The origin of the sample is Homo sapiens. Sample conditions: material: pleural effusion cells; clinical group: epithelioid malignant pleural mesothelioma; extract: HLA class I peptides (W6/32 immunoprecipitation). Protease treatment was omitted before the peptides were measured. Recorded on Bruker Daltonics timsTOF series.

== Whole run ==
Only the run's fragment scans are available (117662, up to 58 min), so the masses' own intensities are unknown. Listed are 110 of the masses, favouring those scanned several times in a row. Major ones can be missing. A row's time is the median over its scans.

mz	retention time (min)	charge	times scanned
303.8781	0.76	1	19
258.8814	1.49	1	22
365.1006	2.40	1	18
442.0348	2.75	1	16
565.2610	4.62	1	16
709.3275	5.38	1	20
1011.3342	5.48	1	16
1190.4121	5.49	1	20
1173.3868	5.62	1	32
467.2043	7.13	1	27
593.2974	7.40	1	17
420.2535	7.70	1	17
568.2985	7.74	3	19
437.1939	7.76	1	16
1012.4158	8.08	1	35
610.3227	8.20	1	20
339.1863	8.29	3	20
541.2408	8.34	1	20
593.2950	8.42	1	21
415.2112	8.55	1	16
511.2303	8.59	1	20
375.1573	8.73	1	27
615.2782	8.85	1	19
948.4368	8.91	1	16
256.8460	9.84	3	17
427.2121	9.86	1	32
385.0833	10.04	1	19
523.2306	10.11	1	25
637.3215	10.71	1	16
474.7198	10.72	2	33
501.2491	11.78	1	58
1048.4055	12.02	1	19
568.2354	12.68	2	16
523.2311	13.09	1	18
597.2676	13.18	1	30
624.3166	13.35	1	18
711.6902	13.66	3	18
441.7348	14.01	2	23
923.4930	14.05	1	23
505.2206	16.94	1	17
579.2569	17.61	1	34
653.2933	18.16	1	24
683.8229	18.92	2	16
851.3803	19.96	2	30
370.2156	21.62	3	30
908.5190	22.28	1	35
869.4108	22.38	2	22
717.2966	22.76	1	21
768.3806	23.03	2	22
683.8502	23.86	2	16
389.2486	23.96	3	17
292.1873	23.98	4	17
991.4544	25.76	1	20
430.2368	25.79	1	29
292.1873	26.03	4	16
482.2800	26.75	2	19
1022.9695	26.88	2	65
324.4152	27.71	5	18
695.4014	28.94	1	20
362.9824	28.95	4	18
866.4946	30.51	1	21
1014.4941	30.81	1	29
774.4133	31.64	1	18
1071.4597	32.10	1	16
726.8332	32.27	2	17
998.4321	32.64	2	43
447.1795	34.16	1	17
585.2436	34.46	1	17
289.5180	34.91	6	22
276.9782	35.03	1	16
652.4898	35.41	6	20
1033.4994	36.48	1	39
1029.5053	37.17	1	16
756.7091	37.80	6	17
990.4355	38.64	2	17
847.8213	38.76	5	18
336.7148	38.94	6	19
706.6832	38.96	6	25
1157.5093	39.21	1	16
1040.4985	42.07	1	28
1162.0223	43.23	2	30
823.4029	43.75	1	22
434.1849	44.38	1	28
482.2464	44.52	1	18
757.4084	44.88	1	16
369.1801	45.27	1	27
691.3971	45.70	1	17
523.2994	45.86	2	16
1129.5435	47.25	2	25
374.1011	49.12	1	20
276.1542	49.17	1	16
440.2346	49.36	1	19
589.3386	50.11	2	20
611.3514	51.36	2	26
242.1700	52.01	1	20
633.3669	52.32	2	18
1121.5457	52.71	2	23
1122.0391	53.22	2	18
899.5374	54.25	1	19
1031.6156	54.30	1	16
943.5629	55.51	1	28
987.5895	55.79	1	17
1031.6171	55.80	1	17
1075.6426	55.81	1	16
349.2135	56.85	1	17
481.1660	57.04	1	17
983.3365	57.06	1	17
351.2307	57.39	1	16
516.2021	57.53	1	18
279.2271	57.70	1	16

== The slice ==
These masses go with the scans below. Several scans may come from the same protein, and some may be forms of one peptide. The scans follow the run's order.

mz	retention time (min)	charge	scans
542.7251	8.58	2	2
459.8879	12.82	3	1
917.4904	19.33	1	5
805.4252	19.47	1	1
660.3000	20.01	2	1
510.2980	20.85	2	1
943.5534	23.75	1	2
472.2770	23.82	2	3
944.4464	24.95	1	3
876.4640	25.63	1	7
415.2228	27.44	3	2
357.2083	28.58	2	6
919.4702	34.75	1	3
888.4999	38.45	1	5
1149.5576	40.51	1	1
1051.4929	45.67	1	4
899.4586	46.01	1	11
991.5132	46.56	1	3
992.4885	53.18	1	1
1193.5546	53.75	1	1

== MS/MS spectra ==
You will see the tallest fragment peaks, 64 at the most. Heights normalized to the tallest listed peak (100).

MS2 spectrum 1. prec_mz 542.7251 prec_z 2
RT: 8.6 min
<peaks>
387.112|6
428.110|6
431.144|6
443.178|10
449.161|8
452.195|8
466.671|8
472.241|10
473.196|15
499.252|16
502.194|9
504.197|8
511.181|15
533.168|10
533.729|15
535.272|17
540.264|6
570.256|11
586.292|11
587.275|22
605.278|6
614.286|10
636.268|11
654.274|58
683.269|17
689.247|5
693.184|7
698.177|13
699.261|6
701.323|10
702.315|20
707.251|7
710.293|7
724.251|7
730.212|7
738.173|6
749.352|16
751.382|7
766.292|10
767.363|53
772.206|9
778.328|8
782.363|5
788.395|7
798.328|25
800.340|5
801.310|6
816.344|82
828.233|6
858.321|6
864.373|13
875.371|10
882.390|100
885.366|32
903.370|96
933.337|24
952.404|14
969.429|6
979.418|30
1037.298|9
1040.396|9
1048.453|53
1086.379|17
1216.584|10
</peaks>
Fragment assignments:
  654.274 y5
  767.363 y6
  882.390 y7
  969.429 y8
  587.275 b5
  701.323 b6
  816.344 b7
  903.370 b8
  452.195 b8++
  636.268 y5-H2O
  749.352 y6-H2O
  864.373 y7-H2O
  952.404 y8-NH3
  570.256 b5-NH3
  798.328 b7-H2O
  885.366 b8-H2O
  443.178 b8-H2O++
  875.371 a8
  533.729 parent-H2O++
  499.252 internal DLRN
Candidate: DSDLRNDSY
Certainty: high
Source protein: Protein AF-10 (MLLT10, P55197)

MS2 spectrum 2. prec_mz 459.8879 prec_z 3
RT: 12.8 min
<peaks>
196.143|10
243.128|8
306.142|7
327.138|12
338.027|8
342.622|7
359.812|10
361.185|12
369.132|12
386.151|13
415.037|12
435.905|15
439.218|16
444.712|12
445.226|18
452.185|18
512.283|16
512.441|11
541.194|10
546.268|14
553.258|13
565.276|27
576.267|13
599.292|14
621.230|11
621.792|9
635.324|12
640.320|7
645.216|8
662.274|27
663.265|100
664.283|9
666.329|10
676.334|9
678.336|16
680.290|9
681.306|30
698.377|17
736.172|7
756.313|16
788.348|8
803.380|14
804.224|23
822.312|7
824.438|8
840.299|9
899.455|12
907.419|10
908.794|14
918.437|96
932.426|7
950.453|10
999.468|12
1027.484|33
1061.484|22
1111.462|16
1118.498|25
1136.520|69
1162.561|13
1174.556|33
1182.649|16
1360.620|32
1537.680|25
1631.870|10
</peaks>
Fragment assignments:
  306.142 y2
  599.292 y4
  698.377 y5
  999.468 y8
  1136.520 y9
  565.276 b5
  680.290 b6
  1118.498 y9-H2O
  361.185 b3-H2O
  662.274 b6-H2O
  663.265 b6-NH3
  918.437 b8-NH3
Candidate: QIHDADVRHTW
Certainty: high
Source protein: Plexin-A1 (PLXNA1, Q9UIW2)

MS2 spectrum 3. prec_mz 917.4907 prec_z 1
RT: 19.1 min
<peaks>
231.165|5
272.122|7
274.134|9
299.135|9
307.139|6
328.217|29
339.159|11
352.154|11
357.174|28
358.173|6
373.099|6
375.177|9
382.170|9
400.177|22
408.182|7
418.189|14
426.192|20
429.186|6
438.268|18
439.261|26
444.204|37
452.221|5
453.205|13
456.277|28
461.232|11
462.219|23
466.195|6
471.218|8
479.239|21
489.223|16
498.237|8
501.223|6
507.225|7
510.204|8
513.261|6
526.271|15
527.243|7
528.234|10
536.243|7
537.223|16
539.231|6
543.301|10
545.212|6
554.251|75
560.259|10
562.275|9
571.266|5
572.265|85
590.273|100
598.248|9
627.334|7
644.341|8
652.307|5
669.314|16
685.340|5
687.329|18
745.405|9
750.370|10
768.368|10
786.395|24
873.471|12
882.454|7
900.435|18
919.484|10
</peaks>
Fragment assignments:
  231.165 y2
  328.217 y3
  456.277 y4
  543.301 y5
  644.341 y6
  745.405 y7
  274.134 b3
  375.177 b4
  462.219 b5
  590.273 b6
  687.329 b7
  786.395 b8
  438.268 y4-H2O
  439.261 y4-NH3
  526.271 y5-NH3
  627.334 y6-NH3
  357.174 b4-H2O
  444.204 b5-H2O
  572.265 b6-H2O
  669.314 b7-H2O
  768.368 b8-H2O
  562.275 a6
  900.435 parent-NH3
  418.189 internal TTSQ
  358.173 b4-H2O M+1
Candidate: TATTSQPVL
Certainty: high
Source protein: Active breakpoint cluster region-related protein (ABR, Q12979)

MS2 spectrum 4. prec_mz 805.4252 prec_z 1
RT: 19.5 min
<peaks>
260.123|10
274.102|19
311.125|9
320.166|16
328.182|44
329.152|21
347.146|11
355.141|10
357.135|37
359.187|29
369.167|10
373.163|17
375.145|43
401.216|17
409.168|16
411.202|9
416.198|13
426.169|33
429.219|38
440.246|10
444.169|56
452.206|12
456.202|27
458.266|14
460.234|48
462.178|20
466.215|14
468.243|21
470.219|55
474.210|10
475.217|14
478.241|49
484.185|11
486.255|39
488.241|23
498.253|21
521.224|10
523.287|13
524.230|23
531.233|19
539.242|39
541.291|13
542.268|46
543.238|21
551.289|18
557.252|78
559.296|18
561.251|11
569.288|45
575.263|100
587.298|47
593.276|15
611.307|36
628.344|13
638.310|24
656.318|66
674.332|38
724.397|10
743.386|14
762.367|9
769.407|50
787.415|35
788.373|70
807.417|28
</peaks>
Fragment assignments:
  320.166 y3
  478.241 y5
  593.276 y6
  328.182 b3
  429.219 b4
  486.255 b5
  587.298 b6
  674.332 b7
  359.187 y4-H2O
  460.234 y5-H2O
  575.263 y6-H2O
  468.243 b5-H2O
  569.288 b6-H2O
  656.318 b7-H2O
  559.296 a6
  787.415 parent-H2O
  788.373 parent-NH3
  260.123 internal TGT
  274.102 internal DTG
  373.163 internal VDTG
  375.145 internal DTGT
Candidate: IVDTGTSL
Certainty: high
Source protein: Cathepsin D (CTSD, P07339) (or a close relative)

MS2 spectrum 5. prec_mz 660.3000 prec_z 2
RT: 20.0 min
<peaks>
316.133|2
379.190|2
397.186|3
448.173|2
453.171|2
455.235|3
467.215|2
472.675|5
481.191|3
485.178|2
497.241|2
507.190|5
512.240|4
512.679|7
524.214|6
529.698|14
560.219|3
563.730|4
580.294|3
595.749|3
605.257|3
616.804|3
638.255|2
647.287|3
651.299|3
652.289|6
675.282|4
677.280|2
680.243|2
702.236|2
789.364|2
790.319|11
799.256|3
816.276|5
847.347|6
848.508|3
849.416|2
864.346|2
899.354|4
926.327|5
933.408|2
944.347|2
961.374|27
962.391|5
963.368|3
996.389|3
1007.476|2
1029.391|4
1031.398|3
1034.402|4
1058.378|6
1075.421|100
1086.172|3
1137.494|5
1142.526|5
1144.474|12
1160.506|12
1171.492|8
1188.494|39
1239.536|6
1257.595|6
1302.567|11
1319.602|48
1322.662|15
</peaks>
Fragment assignments:
  397.186 b3
  512.240 b4
  675.282 b5
  790.319 b6
  847.347 b7
  961.374 b8
  481.191 b8++
  1075.421 b9
  1188.494 b10
  379.190 b3-H2O
  944.347 b8-NH3
  472.675 b8-NH3++
  1058.378 b9-NH3
  529.698 b9-NH3++
  1171.492 b10-NH3
  647.287 a5
  1160.506 a10
  651.299 parent-H2O++
  1319.602 parent
  962.391 b8 M+1
Candidate: KMHDYDGNNLL
Certainty: high
Source protein: Multiple coagulation factor deficiency protein 2 (MCFD2, Q8NI22)

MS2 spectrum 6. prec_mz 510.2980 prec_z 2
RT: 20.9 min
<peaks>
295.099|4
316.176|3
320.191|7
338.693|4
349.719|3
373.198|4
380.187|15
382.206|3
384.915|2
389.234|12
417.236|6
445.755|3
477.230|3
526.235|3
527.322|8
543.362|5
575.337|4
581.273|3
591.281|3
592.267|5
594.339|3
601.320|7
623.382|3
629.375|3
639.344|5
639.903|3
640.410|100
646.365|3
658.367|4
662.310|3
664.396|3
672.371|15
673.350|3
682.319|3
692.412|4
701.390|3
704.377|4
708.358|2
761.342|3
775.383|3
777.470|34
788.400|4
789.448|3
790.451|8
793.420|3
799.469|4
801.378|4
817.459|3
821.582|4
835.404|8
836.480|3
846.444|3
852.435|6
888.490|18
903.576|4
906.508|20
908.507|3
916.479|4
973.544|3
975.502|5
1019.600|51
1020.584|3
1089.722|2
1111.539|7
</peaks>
Fragment assignments:
  543.362 y5
  640.410 y6
  777.470 y7
  389.234 y7++
  906.508 y8
  380.187 b3
  477.230 b4
  704.377 b6
  817.459 b7
  888.490 b8
  623.382 y6-NH3
  799.469 b7-H2O
  1019.600 parent
Candidate: IEHPRAIAL
Certainty: high
Source protein: Prolow-density lipoprotein receptor-related protein 1 (LRP1, Q07954)

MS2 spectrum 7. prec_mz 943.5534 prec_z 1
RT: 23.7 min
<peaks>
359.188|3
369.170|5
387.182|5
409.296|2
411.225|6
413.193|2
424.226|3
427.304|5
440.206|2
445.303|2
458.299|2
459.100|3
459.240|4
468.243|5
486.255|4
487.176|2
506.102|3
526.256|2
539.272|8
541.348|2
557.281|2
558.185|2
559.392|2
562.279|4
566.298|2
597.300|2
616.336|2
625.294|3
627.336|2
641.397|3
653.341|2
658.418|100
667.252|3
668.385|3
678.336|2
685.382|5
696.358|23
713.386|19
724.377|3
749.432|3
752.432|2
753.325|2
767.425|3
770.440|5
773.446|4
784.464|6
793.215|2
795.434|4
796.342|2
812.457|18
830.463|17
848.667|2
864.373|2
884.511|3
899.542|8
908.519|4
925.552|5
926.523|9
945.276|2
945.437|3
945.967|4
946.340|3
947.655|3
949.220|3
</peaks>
Fragment assignments:
  458.299 y4
  658.418 y6
  773.446 y7
  387.182 b4
  486.255 b5
  557.281 b6
  713.386 b7
  812.457 b8
  641.397 y6-NH3
  369.170 b4-H2O
  468.243 b5-H2O
  539.272 b6-H2O
  696.358 b7-NH3
  795.434 b8-NH3
  359.188 a4
  685.382 a7
  784.464 a8
  925.552 parent-H2O
  926.523 parent-NH3
Candidate: VADTVARVL
Certainty: high
Source protein: Serine/threonine-protein kinase PLK2 (PLK2, Q9NYY3)

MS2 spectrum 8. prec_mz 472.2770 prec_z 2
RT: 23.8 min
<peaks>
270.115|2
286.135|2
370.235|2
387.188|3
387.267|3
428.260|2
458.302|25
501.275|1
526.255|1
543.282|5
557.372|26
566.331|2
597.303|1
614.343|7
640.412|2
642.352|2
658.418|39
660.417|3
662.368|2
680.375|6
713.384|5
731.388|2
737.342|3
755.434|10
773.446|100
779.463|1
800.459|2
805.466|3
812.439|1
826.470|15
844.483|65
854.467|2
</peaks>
The same neutral mass as scan 7, in a different charge state and at about the same time. Recurring here: that scan's b4, b7, b8, y4, y6 and y7.
Fragment assignments:
  387.267 y3
  458.302 y4
  557.372 y5
  658.418 y6
  773.446 y7
  844.483 y8
  286.135 b3
  387.188 b4
  713.384 b7
  812.439 b8
  370.235 y3-NH3
  640.412 y6-H2O
  755.434 y7-H2O
  826.470 y8-H2O
  428.260 internal TVAR
Candidate: VADTVARVL
Certainty: high
Source protein: Serine/threonine-protein kinase PLK2 (PLK2, Q9NYY3)

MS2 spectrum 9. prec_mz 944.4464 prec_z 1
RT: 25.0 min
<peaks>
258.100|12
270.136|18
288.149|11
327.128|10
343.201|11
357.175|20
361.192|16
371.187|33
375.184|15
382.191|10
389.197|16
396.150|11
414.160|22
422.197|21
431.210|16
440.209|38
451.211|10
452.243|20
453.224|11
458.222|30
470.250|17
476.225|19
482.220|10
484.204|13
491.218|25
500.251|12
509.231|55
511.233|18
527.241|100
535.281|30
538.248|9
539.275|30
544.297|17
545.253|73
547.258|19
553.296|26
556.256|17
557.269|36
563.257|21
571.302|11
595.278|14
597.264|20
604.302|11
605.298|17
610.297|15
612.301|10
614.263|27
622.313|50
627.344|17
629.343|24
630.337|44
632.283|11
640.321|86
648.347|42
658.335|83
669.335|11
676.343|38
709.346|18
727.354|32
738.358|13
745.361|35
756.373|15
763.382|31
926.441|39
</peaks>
Fragment assignments:
  382.191 y3
  556.256 y5
  669.335 y6
  756.373 y7
  389.197 b4
  476.225 b5
  563.257 b6
  676.343 b7
  763.382 b8
  451.211 y4-H2O
  538.248 y5-H2O
  738.358 y7-H2O
  371.187 b4-H2O
  458.222 b5-H2O
  545.253 b6-H2O
  658.335 b7-H2O
  745.361 b8-H2O
  648.347 a7
  926.441 parent-H2O
  270.136 internal SIS-H2O
  288.149 internal SIS
  375.184 internal SISS
Candidate: STSISSLSY
Certainty: high
Source protein: PHD finger protein 11 (PHF11, Q9UIL8)

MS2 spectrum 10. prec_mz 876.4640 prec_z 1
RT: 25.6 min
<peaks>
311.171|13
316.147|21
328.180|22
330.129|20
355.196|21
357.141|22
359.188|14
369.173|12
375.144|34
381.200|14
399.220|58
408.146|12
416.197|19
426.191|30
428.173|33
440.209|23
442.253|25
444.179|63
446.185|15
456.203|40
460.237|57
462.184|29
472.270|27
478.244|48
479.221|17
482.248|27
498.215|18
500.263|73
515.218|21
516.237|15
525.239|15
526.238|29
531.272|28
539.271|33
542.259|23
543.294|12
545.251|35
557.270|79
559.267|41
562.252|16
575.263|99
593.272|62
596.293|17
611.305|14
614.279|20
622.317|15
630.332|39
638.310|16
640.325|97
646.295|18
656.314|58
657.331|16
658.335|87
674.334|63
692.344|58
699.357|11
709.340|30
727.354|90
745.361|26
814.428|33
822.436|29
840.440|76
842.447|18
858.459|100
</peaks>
Compared with scan 4, the neutral mass is about 71.04 Da heavier. Shared peaks include that scan's y5 and y6. Shifted by that mass: scan 4's b3 to 399.220 (b4 here), b4 to 500.263 (b5 here), b6 to 658.335 (b7 here), b7 to 745.361 (b8 here).
Fragment assignments:
  478.244 y5
  593.272 y6
  692.344 y7
  399.220 b4
  500.263 b5
  658.335 b7
  745.361 b8
  359.188 y4-H2O
  460.237 y5-H2O
  575.263 y6-H2O
  674.334 y7-H2O
  381.200 b4-H2O
  482.248 b5-H2O
  539.271 b6-H2O
  640.325 b7-H2O
  727.354 b8-H2O
  472.270 a5
  630.332 a7
  858.459 parent-H2O
  316.147 internal VDT
  328.180 internal IVD
  375.144 internal DTGT
Candidate: AIVDTGTSL
Certainty: high
Source protein: Cathepsin D (CTSD, P07339) (or a close relative)

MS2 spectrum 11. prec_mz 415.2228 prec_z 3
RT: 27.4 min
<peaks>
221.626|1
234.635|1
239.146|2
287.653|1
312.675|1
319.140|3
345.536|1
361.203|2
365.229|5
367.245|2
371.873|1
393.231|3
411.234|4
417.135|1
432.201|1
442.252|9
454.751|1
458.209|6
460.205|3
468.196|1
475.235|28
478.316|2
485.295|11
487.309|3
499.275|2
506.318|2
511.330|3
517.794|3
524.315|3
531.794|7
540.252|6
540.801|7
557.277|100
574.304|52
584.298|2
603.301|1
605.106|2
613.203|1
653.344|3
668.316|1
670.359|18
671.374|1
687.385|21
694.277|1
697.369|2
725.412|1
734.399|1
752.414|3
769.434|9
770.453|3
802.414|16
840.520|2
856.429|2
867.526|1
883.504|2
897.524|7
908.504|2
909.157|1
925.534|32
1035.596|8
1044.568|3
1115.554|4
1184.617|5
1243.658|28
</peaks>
Fragment assignments:
  319.140 y2
  475.235 y3
  574.304 y4
  287.653 y4++
  687.385 y5
  802.414 y6
  442.252 b3
  221.626 b3++
  557.277 b4
  670.359 b5
  769.434 b6
  925.534 b7
  531.794 b8++
  458.209 y3-NH3
  239.146 b2-NH3
  540.252 b4-NH3
  653.344 b5-NH3
  752.414 b6-NH3
  908.504 b7-NH3
  454.751 b7-NH3++
  1044.568 b8-H2O
  897.524 a7
  1243.658 parent
  393.231 internal VRH
  506.318 internal IVRH
  671.374 b5 M+1
Candidate: RVWDIVRHY
Certainty: high
Source protein: Transducin beta-like protein 3 (TBL3, Q12788)

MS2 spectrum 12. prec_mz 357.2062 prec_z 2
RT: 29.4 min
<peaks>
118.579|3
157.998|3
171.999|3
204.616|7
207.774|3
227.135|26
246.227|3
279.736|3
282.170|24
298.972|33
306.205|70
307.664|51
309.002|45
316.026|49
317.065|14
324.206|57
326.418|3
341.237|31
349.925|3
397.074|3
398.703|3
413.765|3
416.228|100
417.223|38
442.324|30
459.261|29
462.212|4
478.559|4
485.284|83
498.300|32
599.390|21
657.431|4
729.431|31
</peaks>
Fragment assignments: nothing assigned
Candidate: unidentified

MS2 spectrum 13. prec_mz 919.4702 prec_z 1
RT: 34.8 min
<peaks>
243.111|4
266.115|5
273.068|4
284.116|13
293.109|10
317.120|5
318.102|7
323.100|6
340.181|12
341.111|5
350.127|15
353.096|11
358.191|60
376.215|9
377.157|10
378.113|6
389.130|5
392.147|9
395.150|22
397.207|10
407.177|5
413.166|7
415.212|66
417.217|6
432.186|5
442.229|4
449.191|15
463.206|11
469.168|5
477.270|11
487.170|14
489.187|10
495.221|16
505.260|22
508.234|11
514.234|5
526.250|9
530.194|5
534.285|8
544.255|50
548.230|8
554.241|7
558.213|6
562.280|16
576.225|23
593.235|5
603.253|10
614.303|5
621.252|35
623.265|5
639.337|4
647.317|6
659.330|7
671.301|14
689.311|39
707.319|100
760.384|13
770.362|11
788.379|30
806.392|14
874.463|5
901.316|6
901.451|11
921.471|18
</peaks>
Fragment assignments:
  358.191 y3
  415.212 y4
  544.255 y5
  707.319 y6
  806.392 y7
  376.215 b3
  505.260 b4
  562.280 b5
  659.330 b6
  788.379 b7
  340.181 y3-H2O
  397.207 y4-H2O
  526.250 y5-H2O
  689.311 y6-H2O
  770.362 b7-H2O
  477.270 a4
  534.285 a5
  760.384 a7
  901.451 parent-H2O
  266.115 internal EGP-H2O
  284.116 internal EGP
  293.109 internal YE
  350.127 internal YEG
  413.166 internal EGPE
  449.191 internal VYEG
Candidate: IVYEGPEL
Certainty: high
Source protein: Prolow-density lipoprotein receptor-related protein 1 (LRP1, Q07954)

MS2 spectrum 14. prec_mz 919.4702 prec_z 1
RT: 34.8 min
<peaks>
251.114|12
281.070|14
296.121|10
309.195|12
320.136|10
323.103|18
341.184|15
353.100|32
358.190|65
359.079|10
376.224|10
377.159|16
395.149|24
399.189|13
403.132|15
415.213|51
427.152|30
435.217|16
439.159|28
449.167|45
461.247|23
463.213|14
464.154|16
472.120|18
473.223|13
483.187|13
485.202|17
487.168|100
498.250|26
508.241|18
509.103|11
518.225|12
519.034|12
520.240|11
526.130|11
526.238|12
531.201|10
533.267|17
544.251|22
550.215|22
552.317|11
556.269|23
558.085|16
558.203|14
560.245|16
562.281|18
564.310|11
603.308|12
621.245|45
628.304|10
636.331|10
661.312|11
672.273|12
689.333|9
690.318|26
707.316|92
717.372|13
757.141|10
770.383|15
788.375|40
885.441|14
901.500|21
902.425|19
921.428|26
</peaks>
Same precursor as scan 13 and at about the same time. Recurring here: scan 13's b3, b5, b7, y3, y4, y5 and y6.
Fragment assignments:
  358.190 y3
  415.213 y4
  544.251 y5
  707.316 y6
  376.224 b3
  562.281 b5
  788.375 b7
  526.238 y5-H2O
  902.425 parent-NH3
Candidate: IVYEGPEL
Certainty: high
Source protein: Prolow-density lipoprotein receptor-related protein 1 (LRP1, Q07954)

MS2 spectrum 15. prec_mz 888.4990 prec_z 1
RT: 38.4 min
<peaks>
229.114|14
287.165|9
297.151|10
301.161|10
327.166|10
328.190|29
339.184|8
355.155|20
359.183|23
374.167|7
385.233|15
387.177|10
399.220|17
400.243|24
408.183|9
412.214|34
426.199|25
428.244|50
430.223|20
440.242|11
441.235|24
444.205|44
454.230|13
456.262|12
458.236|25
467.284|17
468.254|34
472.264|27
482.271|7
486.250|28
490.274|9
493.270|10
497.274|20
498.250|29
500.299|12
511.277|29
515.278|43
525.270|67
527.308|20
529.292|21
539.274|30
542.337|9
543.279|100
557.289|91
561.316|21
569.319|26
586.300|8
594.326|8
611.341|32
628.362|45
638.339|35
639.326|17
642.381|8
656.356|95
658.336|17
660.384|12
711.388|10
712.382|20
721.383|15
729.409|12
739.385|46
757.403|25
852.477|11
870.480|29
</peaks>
Fragment assignments:
  490.274 y5
  561.316 y6
  660.384 y7
  229.114 b2
  328.190 b3
  399.220 b4
  486.250 b5
  543.279 b6
  656.356 b7
  757.403 b8
  385.233 y4-H2O
  472.264 y5-H2O
  642.381 y7-H2O
  525.270 b6-H2O
  638.339 b7-H2O
  739.385 b8-H2O
  515.278 a6
  628.362 a7
  729.409 a8
  870.480 parent-H2O
  359.183 internal SGLT
  387.177 internal EVAS
Candidate: VEVASGLTL
Certainty: high
Source protein: Cathepsin D (CTSD, P07339)

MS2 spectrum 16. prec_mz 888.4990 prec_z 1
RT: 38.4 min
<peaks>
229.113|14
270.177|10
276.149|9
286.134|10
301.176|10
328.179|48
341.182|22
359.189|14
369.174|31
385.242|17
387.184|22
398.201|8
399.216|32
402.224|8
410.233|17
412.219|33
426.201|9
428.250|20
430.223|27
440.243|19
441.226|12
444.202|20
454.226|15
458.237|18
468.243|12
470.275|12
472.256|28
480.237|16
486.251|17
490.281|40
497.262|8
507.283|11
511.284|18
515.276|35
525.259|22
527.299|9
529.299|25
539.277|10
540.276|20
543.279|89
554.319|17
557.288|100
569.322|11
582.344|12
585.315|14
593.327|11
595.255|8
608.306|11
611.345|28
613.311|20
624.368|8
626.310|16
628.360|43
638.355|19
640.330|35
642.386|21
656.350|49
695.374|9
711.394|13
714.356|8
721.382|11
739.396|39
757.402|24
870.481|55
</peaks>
The same precursor as scan 15 and at about the same time. Recurring here: scan 15's b2, b4, b5, b6, b7, b8 and y5.
Fragment assignments:
  490.281 y5
  229.113 b2
  328.179 b3
  399.216 b4
  486.251 b5
  543.279 b6
  656.350 b7
  757.402 b8
  385.242 y4-H2O
  472.256 y5-H2O
  642.386 y7-H2O
  468.243 b5-H2O
  525.259 b6-H2O
  638.355 b7-H2O
  739.396 b8-H2O
  515.276 a6
  628.360 a7
  870.481 parent-H2O
  359.189 internal SGLT
  387.184 internal EVAS
Candidate: VEVASGLTL
Certainty: fairly high
Alternatives: GIDLSGLTL [very low]
The evidence is split between these peptides.
Source protein: Cathepsin D (CTSD, P07339)

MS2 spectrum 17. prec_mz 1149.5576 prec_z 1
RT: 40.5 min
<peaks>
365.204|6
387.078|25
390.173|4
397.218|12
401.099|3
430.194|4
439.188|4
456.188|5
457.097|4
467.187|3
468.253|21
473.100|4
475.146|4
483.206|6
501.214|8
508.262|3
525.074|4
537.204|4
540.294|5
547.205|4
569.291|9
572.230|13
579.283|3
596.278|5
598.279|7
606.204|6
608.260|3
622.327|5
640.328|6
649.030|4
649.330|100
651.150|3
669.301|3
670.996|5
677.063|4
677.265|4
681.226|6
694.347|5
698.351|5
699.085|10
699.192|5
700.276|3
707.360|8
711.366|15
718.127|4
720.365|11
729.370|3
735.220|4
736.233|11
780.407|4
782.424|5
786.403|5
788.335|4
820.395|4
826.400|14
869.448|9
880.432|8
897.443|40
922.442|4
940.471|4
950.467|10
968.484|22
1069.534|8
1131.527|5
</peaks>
Fragment assignments:
  439.188 y3
  649.330 y5
  720.365 y6
  430.194 b4
  501.214 b5
  598.279 b6
  711.366 b7
  897.443 b8
  968.484 b9
  483.206 b5-H2O
  694.347 b7-NH3
  880.432 b8-NH3
  950.467 b9-H2O
  869.448 a8
  940.471 a9
  1131.527 parent-H2O
  397.218 internal PLW
  468.253 internal APLW
Candidate: ATEQAPLWAY
Certainty: high
Source protein: Choline/ethanolaminephosphotransferase 1 (CEPT1, Q9Y6K0)

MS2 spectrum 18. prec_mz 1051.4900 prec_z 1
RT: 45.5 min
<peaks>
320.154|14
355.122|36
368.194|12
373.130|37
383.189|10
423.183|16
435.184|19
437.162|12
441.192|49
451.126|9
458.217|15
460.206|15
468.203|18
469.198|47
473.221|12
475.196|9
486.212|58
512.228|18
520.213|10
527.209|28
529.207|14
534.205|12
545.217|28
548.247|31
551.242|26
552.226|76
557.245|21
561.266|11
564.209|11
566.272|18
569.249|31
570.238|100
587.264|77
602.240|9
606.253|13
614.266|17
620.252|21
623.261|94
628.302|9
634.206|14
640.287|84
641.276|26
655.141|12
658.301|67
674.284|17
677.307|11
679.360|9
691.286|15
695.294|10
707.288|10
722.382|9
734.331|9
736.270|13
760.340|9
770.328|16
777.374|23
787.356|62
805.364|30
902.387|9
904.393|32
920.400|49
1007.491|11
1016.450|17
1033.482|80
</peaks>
Fragment assignments:
  566.272 y5
  679.360 y6
  373.130 b3
  486.212 b4
  587.264 b5
  658.301 b6
  805.364 b7
  920.400 b8
  468.203 b4-H2O
  469.198 b4-NH3
  569.249 b5-H2O
  570.238 b5-NH3
  640.287 b6-H2O
  641.276 b6-NH3
  787.356 b7-H2O
  902.387 b8-H2O
  458.217 a4
  777.374 a7
  1033.482 parent-H2O
  320.154 internal TAF
  435.184 internal TAFD
Candidate: QEDITAFDL
Certainty: high
Source protein: Transducin beta-like protein 3 (TBL3, Q12788)

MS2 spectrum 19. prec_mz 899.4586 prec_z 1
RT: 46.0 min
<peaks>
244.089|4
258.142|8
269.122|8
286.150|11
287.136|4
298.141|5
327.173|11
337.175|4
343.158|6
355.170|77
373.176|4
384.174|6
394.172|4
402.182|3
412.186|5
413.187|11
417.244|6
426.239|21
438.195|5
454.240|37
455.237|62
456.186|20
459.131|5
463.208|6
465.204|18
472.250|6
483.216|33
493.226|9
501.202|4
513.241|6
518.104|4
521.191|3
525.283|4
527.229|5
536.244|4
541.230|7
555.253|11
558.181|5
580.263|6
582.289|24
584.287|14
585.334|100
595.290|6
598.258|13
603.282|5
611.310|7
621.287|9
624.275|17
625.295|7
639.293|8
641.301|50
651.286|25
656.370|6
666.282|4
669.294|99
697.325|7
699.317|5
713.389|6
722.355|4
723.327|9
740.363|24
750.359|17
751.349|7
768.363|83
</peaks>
Fragment assignments:
  417.244 y3
  585.334 y5
  656.370 y6
  713.389 y7
  244.089 b3
  412.186 b5
  483.216 b6
  669.294 b7
  768.363 b8
  394.172 b5-H2O
  465.204 b6-H2O
  651.286 b7-H2O
  750.359 b8-H2O
  641.301 a7
  740.363 a8
  355.170 internal PAW
  454.240 internal PAWV
Candidate: GEGAPAWVL
Certainty: high
Source protein: Gasdermin-D (GSDMD, P57764)

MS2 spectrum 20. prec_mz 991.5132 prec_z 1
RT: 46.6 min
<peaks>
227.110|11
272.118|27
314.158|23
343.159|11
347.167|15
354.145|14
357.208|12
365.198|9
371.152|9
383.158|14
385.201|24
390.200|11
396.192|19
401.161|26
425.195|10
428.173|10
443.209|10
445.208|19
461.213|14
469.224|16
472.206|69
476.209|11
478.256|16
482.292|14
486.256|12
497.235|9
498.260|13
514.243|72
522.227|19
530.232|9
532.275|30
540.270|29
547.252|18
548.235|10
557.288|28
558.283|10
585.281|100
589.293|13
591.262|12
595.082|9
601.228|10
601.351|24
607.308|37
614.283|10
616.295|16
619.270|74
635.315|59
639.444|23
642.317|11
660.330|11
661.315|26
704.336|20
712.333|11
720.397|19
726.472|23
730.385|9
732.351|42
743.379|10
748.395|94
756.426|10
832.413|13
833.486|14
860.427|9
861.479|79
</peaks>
Fragment assignments:
  478.256 y4
  607.308 y5
  720.397 y6
  272.118 b3
  385.201 b4
  514.243 b5
  585.281 b6
  732.351 b7
  860.427 b8
  589.293 y5-H2O
  357.208 a4
  486.256 a5
  557.288 a6
  832.413 a8
  347.167 internal AFQ
  443.209 internal EAIE
  476.209 internal EAFQ
  558.283 a6 M+1
Candidate: AEAIEAFQL
Certainty: fairly high
Source protein: E3 ubiquitin-protein ligase UHRF2 (UHRF2, Q96PU4)

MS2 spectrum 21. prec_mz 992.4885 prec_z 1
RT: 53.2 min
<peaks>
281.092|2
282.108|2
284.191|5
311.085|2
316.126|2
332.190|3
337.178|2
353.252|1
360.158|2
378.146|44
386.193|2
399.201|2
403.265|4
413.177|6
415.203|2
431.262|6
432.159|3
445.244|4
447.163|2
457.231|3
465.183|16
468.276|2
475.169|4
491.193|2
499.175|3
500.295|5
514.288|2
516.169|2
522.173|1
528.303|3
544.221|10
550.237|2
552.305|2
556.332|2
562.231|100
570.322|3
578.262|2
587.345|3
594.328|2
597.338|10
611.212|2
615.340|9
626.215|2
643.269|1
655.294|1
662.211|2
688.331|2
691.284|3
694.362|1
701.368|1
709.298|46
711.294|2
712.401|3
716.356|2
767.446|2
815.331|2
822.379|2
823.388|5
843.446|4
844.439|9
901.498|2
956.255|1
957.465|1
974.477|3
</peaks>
Fragment assignments:
  281.092 y2
  378.146 y3
  465.183 y4
  562.231 y5
  709.298 y6
  822.379 y7
  284.191 b3
  431.262 b4
  528.303 b5
  615.340 b6
  712.401 b7
  843.446 b8
  447.163 y4-H2O
  544.221 y5-H2O
  691.284 y6-H2O
  597.338 b6-H2O
  694.362 b7-H2O
  403.265 a4
  587.345 a6
  974.477 parent-H2O
  316.126 internal SPM
  332.190 internal AIF
  413.177 internal PSPM
  445.244 internal IFPS
Candidate: VAIFPSPMM
Certainty: high
Source protein: Bifunctional 3'-phosphoadenosine 5'-phosphosulfate synthase 1 (PAPSS1, O43252)

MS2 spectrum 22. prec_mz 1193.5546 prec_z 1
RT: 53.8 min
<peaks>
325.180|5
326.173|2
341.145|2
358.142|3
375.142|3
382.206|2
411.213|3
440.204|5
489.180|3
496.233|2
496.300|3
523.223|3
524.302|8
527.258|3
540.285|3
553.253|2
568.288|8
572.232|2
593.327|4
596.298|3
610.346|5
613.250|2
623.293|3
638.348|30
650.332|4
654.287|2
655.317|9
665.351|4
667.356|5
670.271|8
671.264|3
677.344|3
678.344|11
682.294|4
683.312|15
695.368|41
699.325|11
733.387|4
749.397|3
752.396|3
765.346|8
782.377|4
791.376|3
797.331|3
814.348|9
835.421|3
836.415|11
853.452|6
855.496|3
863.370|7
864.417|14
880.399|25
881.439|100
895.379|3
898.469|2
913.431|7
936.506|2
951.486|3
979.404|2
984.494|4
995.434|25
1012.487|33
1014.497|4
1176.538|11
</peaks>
Fragment assignments:
  670.271 y5
  880.399 y7
  995.434 y8
  411.213 b4
  524.302 b5
  638.348 b6
  695.368 b7
  881.439 b8
  1012.487 b9
  863.370 y7-NH3
  677.344 b7-H2O
  678.344 b7-NH3
  864.417 b8-NH3
  610.346 a6
  853.452 a8
  984.494 a9
  1176.538 parent-NH3
  325.180 internal PLN
  326.173 internal DPL
  375.142 internal GWM
  382.206 internal PLNG
  568.288 internal PLNGW
  699.325 internal PLNGWM
  671.264 y5 M+1
Candidate: VVDPLNGWMY
Certainty: high
Source protein: Prolow-density lipoprotein receptor-related protein 1 (LRP1, Q07954)

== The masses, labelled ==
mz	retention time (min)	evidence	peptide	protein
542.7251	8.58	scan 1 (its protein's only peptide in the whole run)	DSDLRNDSY	MLLT10 (rests on one peptide)
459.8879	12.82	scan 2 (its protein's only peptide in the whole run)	QIHDADVRHTW	PLXNA1 (rests on one peptide)
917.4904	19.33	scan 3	TATTSQPVL	ABR
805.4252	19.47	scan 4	IVDTGTSL	CTSD (or a close relative)
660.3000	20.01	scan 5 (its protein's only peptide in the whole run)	KMHDYDGNNLL	MCFD2 (rests on one peptide)
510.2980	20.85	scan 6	IEHPRAIAL	LRP1
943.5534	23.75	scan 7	VADTVARVL	PLK2
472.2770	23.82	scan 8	VADTVARVL	PLK2
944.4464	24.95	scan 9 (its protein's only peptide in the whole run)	STSISSLSY	PHF11 (rests on one peptide)
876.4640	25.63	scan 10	AIVDTGTSL	CTSD (or a close relative)
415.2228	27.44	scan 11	RVWDIVRHY	TBL3
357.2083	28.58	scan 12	unassigned	-
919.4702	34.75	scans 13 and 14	IVYEGPEL	LRP1
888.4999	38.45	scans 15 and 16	VEVASGLTL	CTSD
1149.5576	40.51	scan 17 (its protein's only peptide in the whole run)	ATEQAPLWAY	CEPT1 (rests on one peptide)
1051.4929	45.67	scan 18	QEDITAFDL	TBL3
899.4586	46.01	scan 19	GEGAPAWVL	GSDMD
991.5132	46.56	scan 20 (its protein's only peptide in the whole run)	AEAIEAFQL	UHRF2 (rests on one peptide)
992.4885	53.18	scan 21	VAIFPSPMM	PAPSS1
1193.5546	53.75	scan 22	VVDPLNGWMY	LRP1

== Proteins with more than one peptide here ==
- Scans 4, 10, 15 and 16: 3 peptides of Cathepsin D (CTSD, P07339). These scans cover residues 277-285 and 292-300 of its 412 residues. 2 of the peptides could also come from a close relative.
- Scans 6, 13, 14 and 22: 3 peptides of Prolow-density lipoprotein receptor-related protein 1 (LRP1, Q07954). These scans cover residues 654-663, 735-742 and 1386-1394 of its 4544 residues.
- Scans 11 and 18: 2 peptides of Transducin beta-like protein 3 (TBL3, Q12788). These scans cover residues 66-74 and 134-142 of its 808 residues.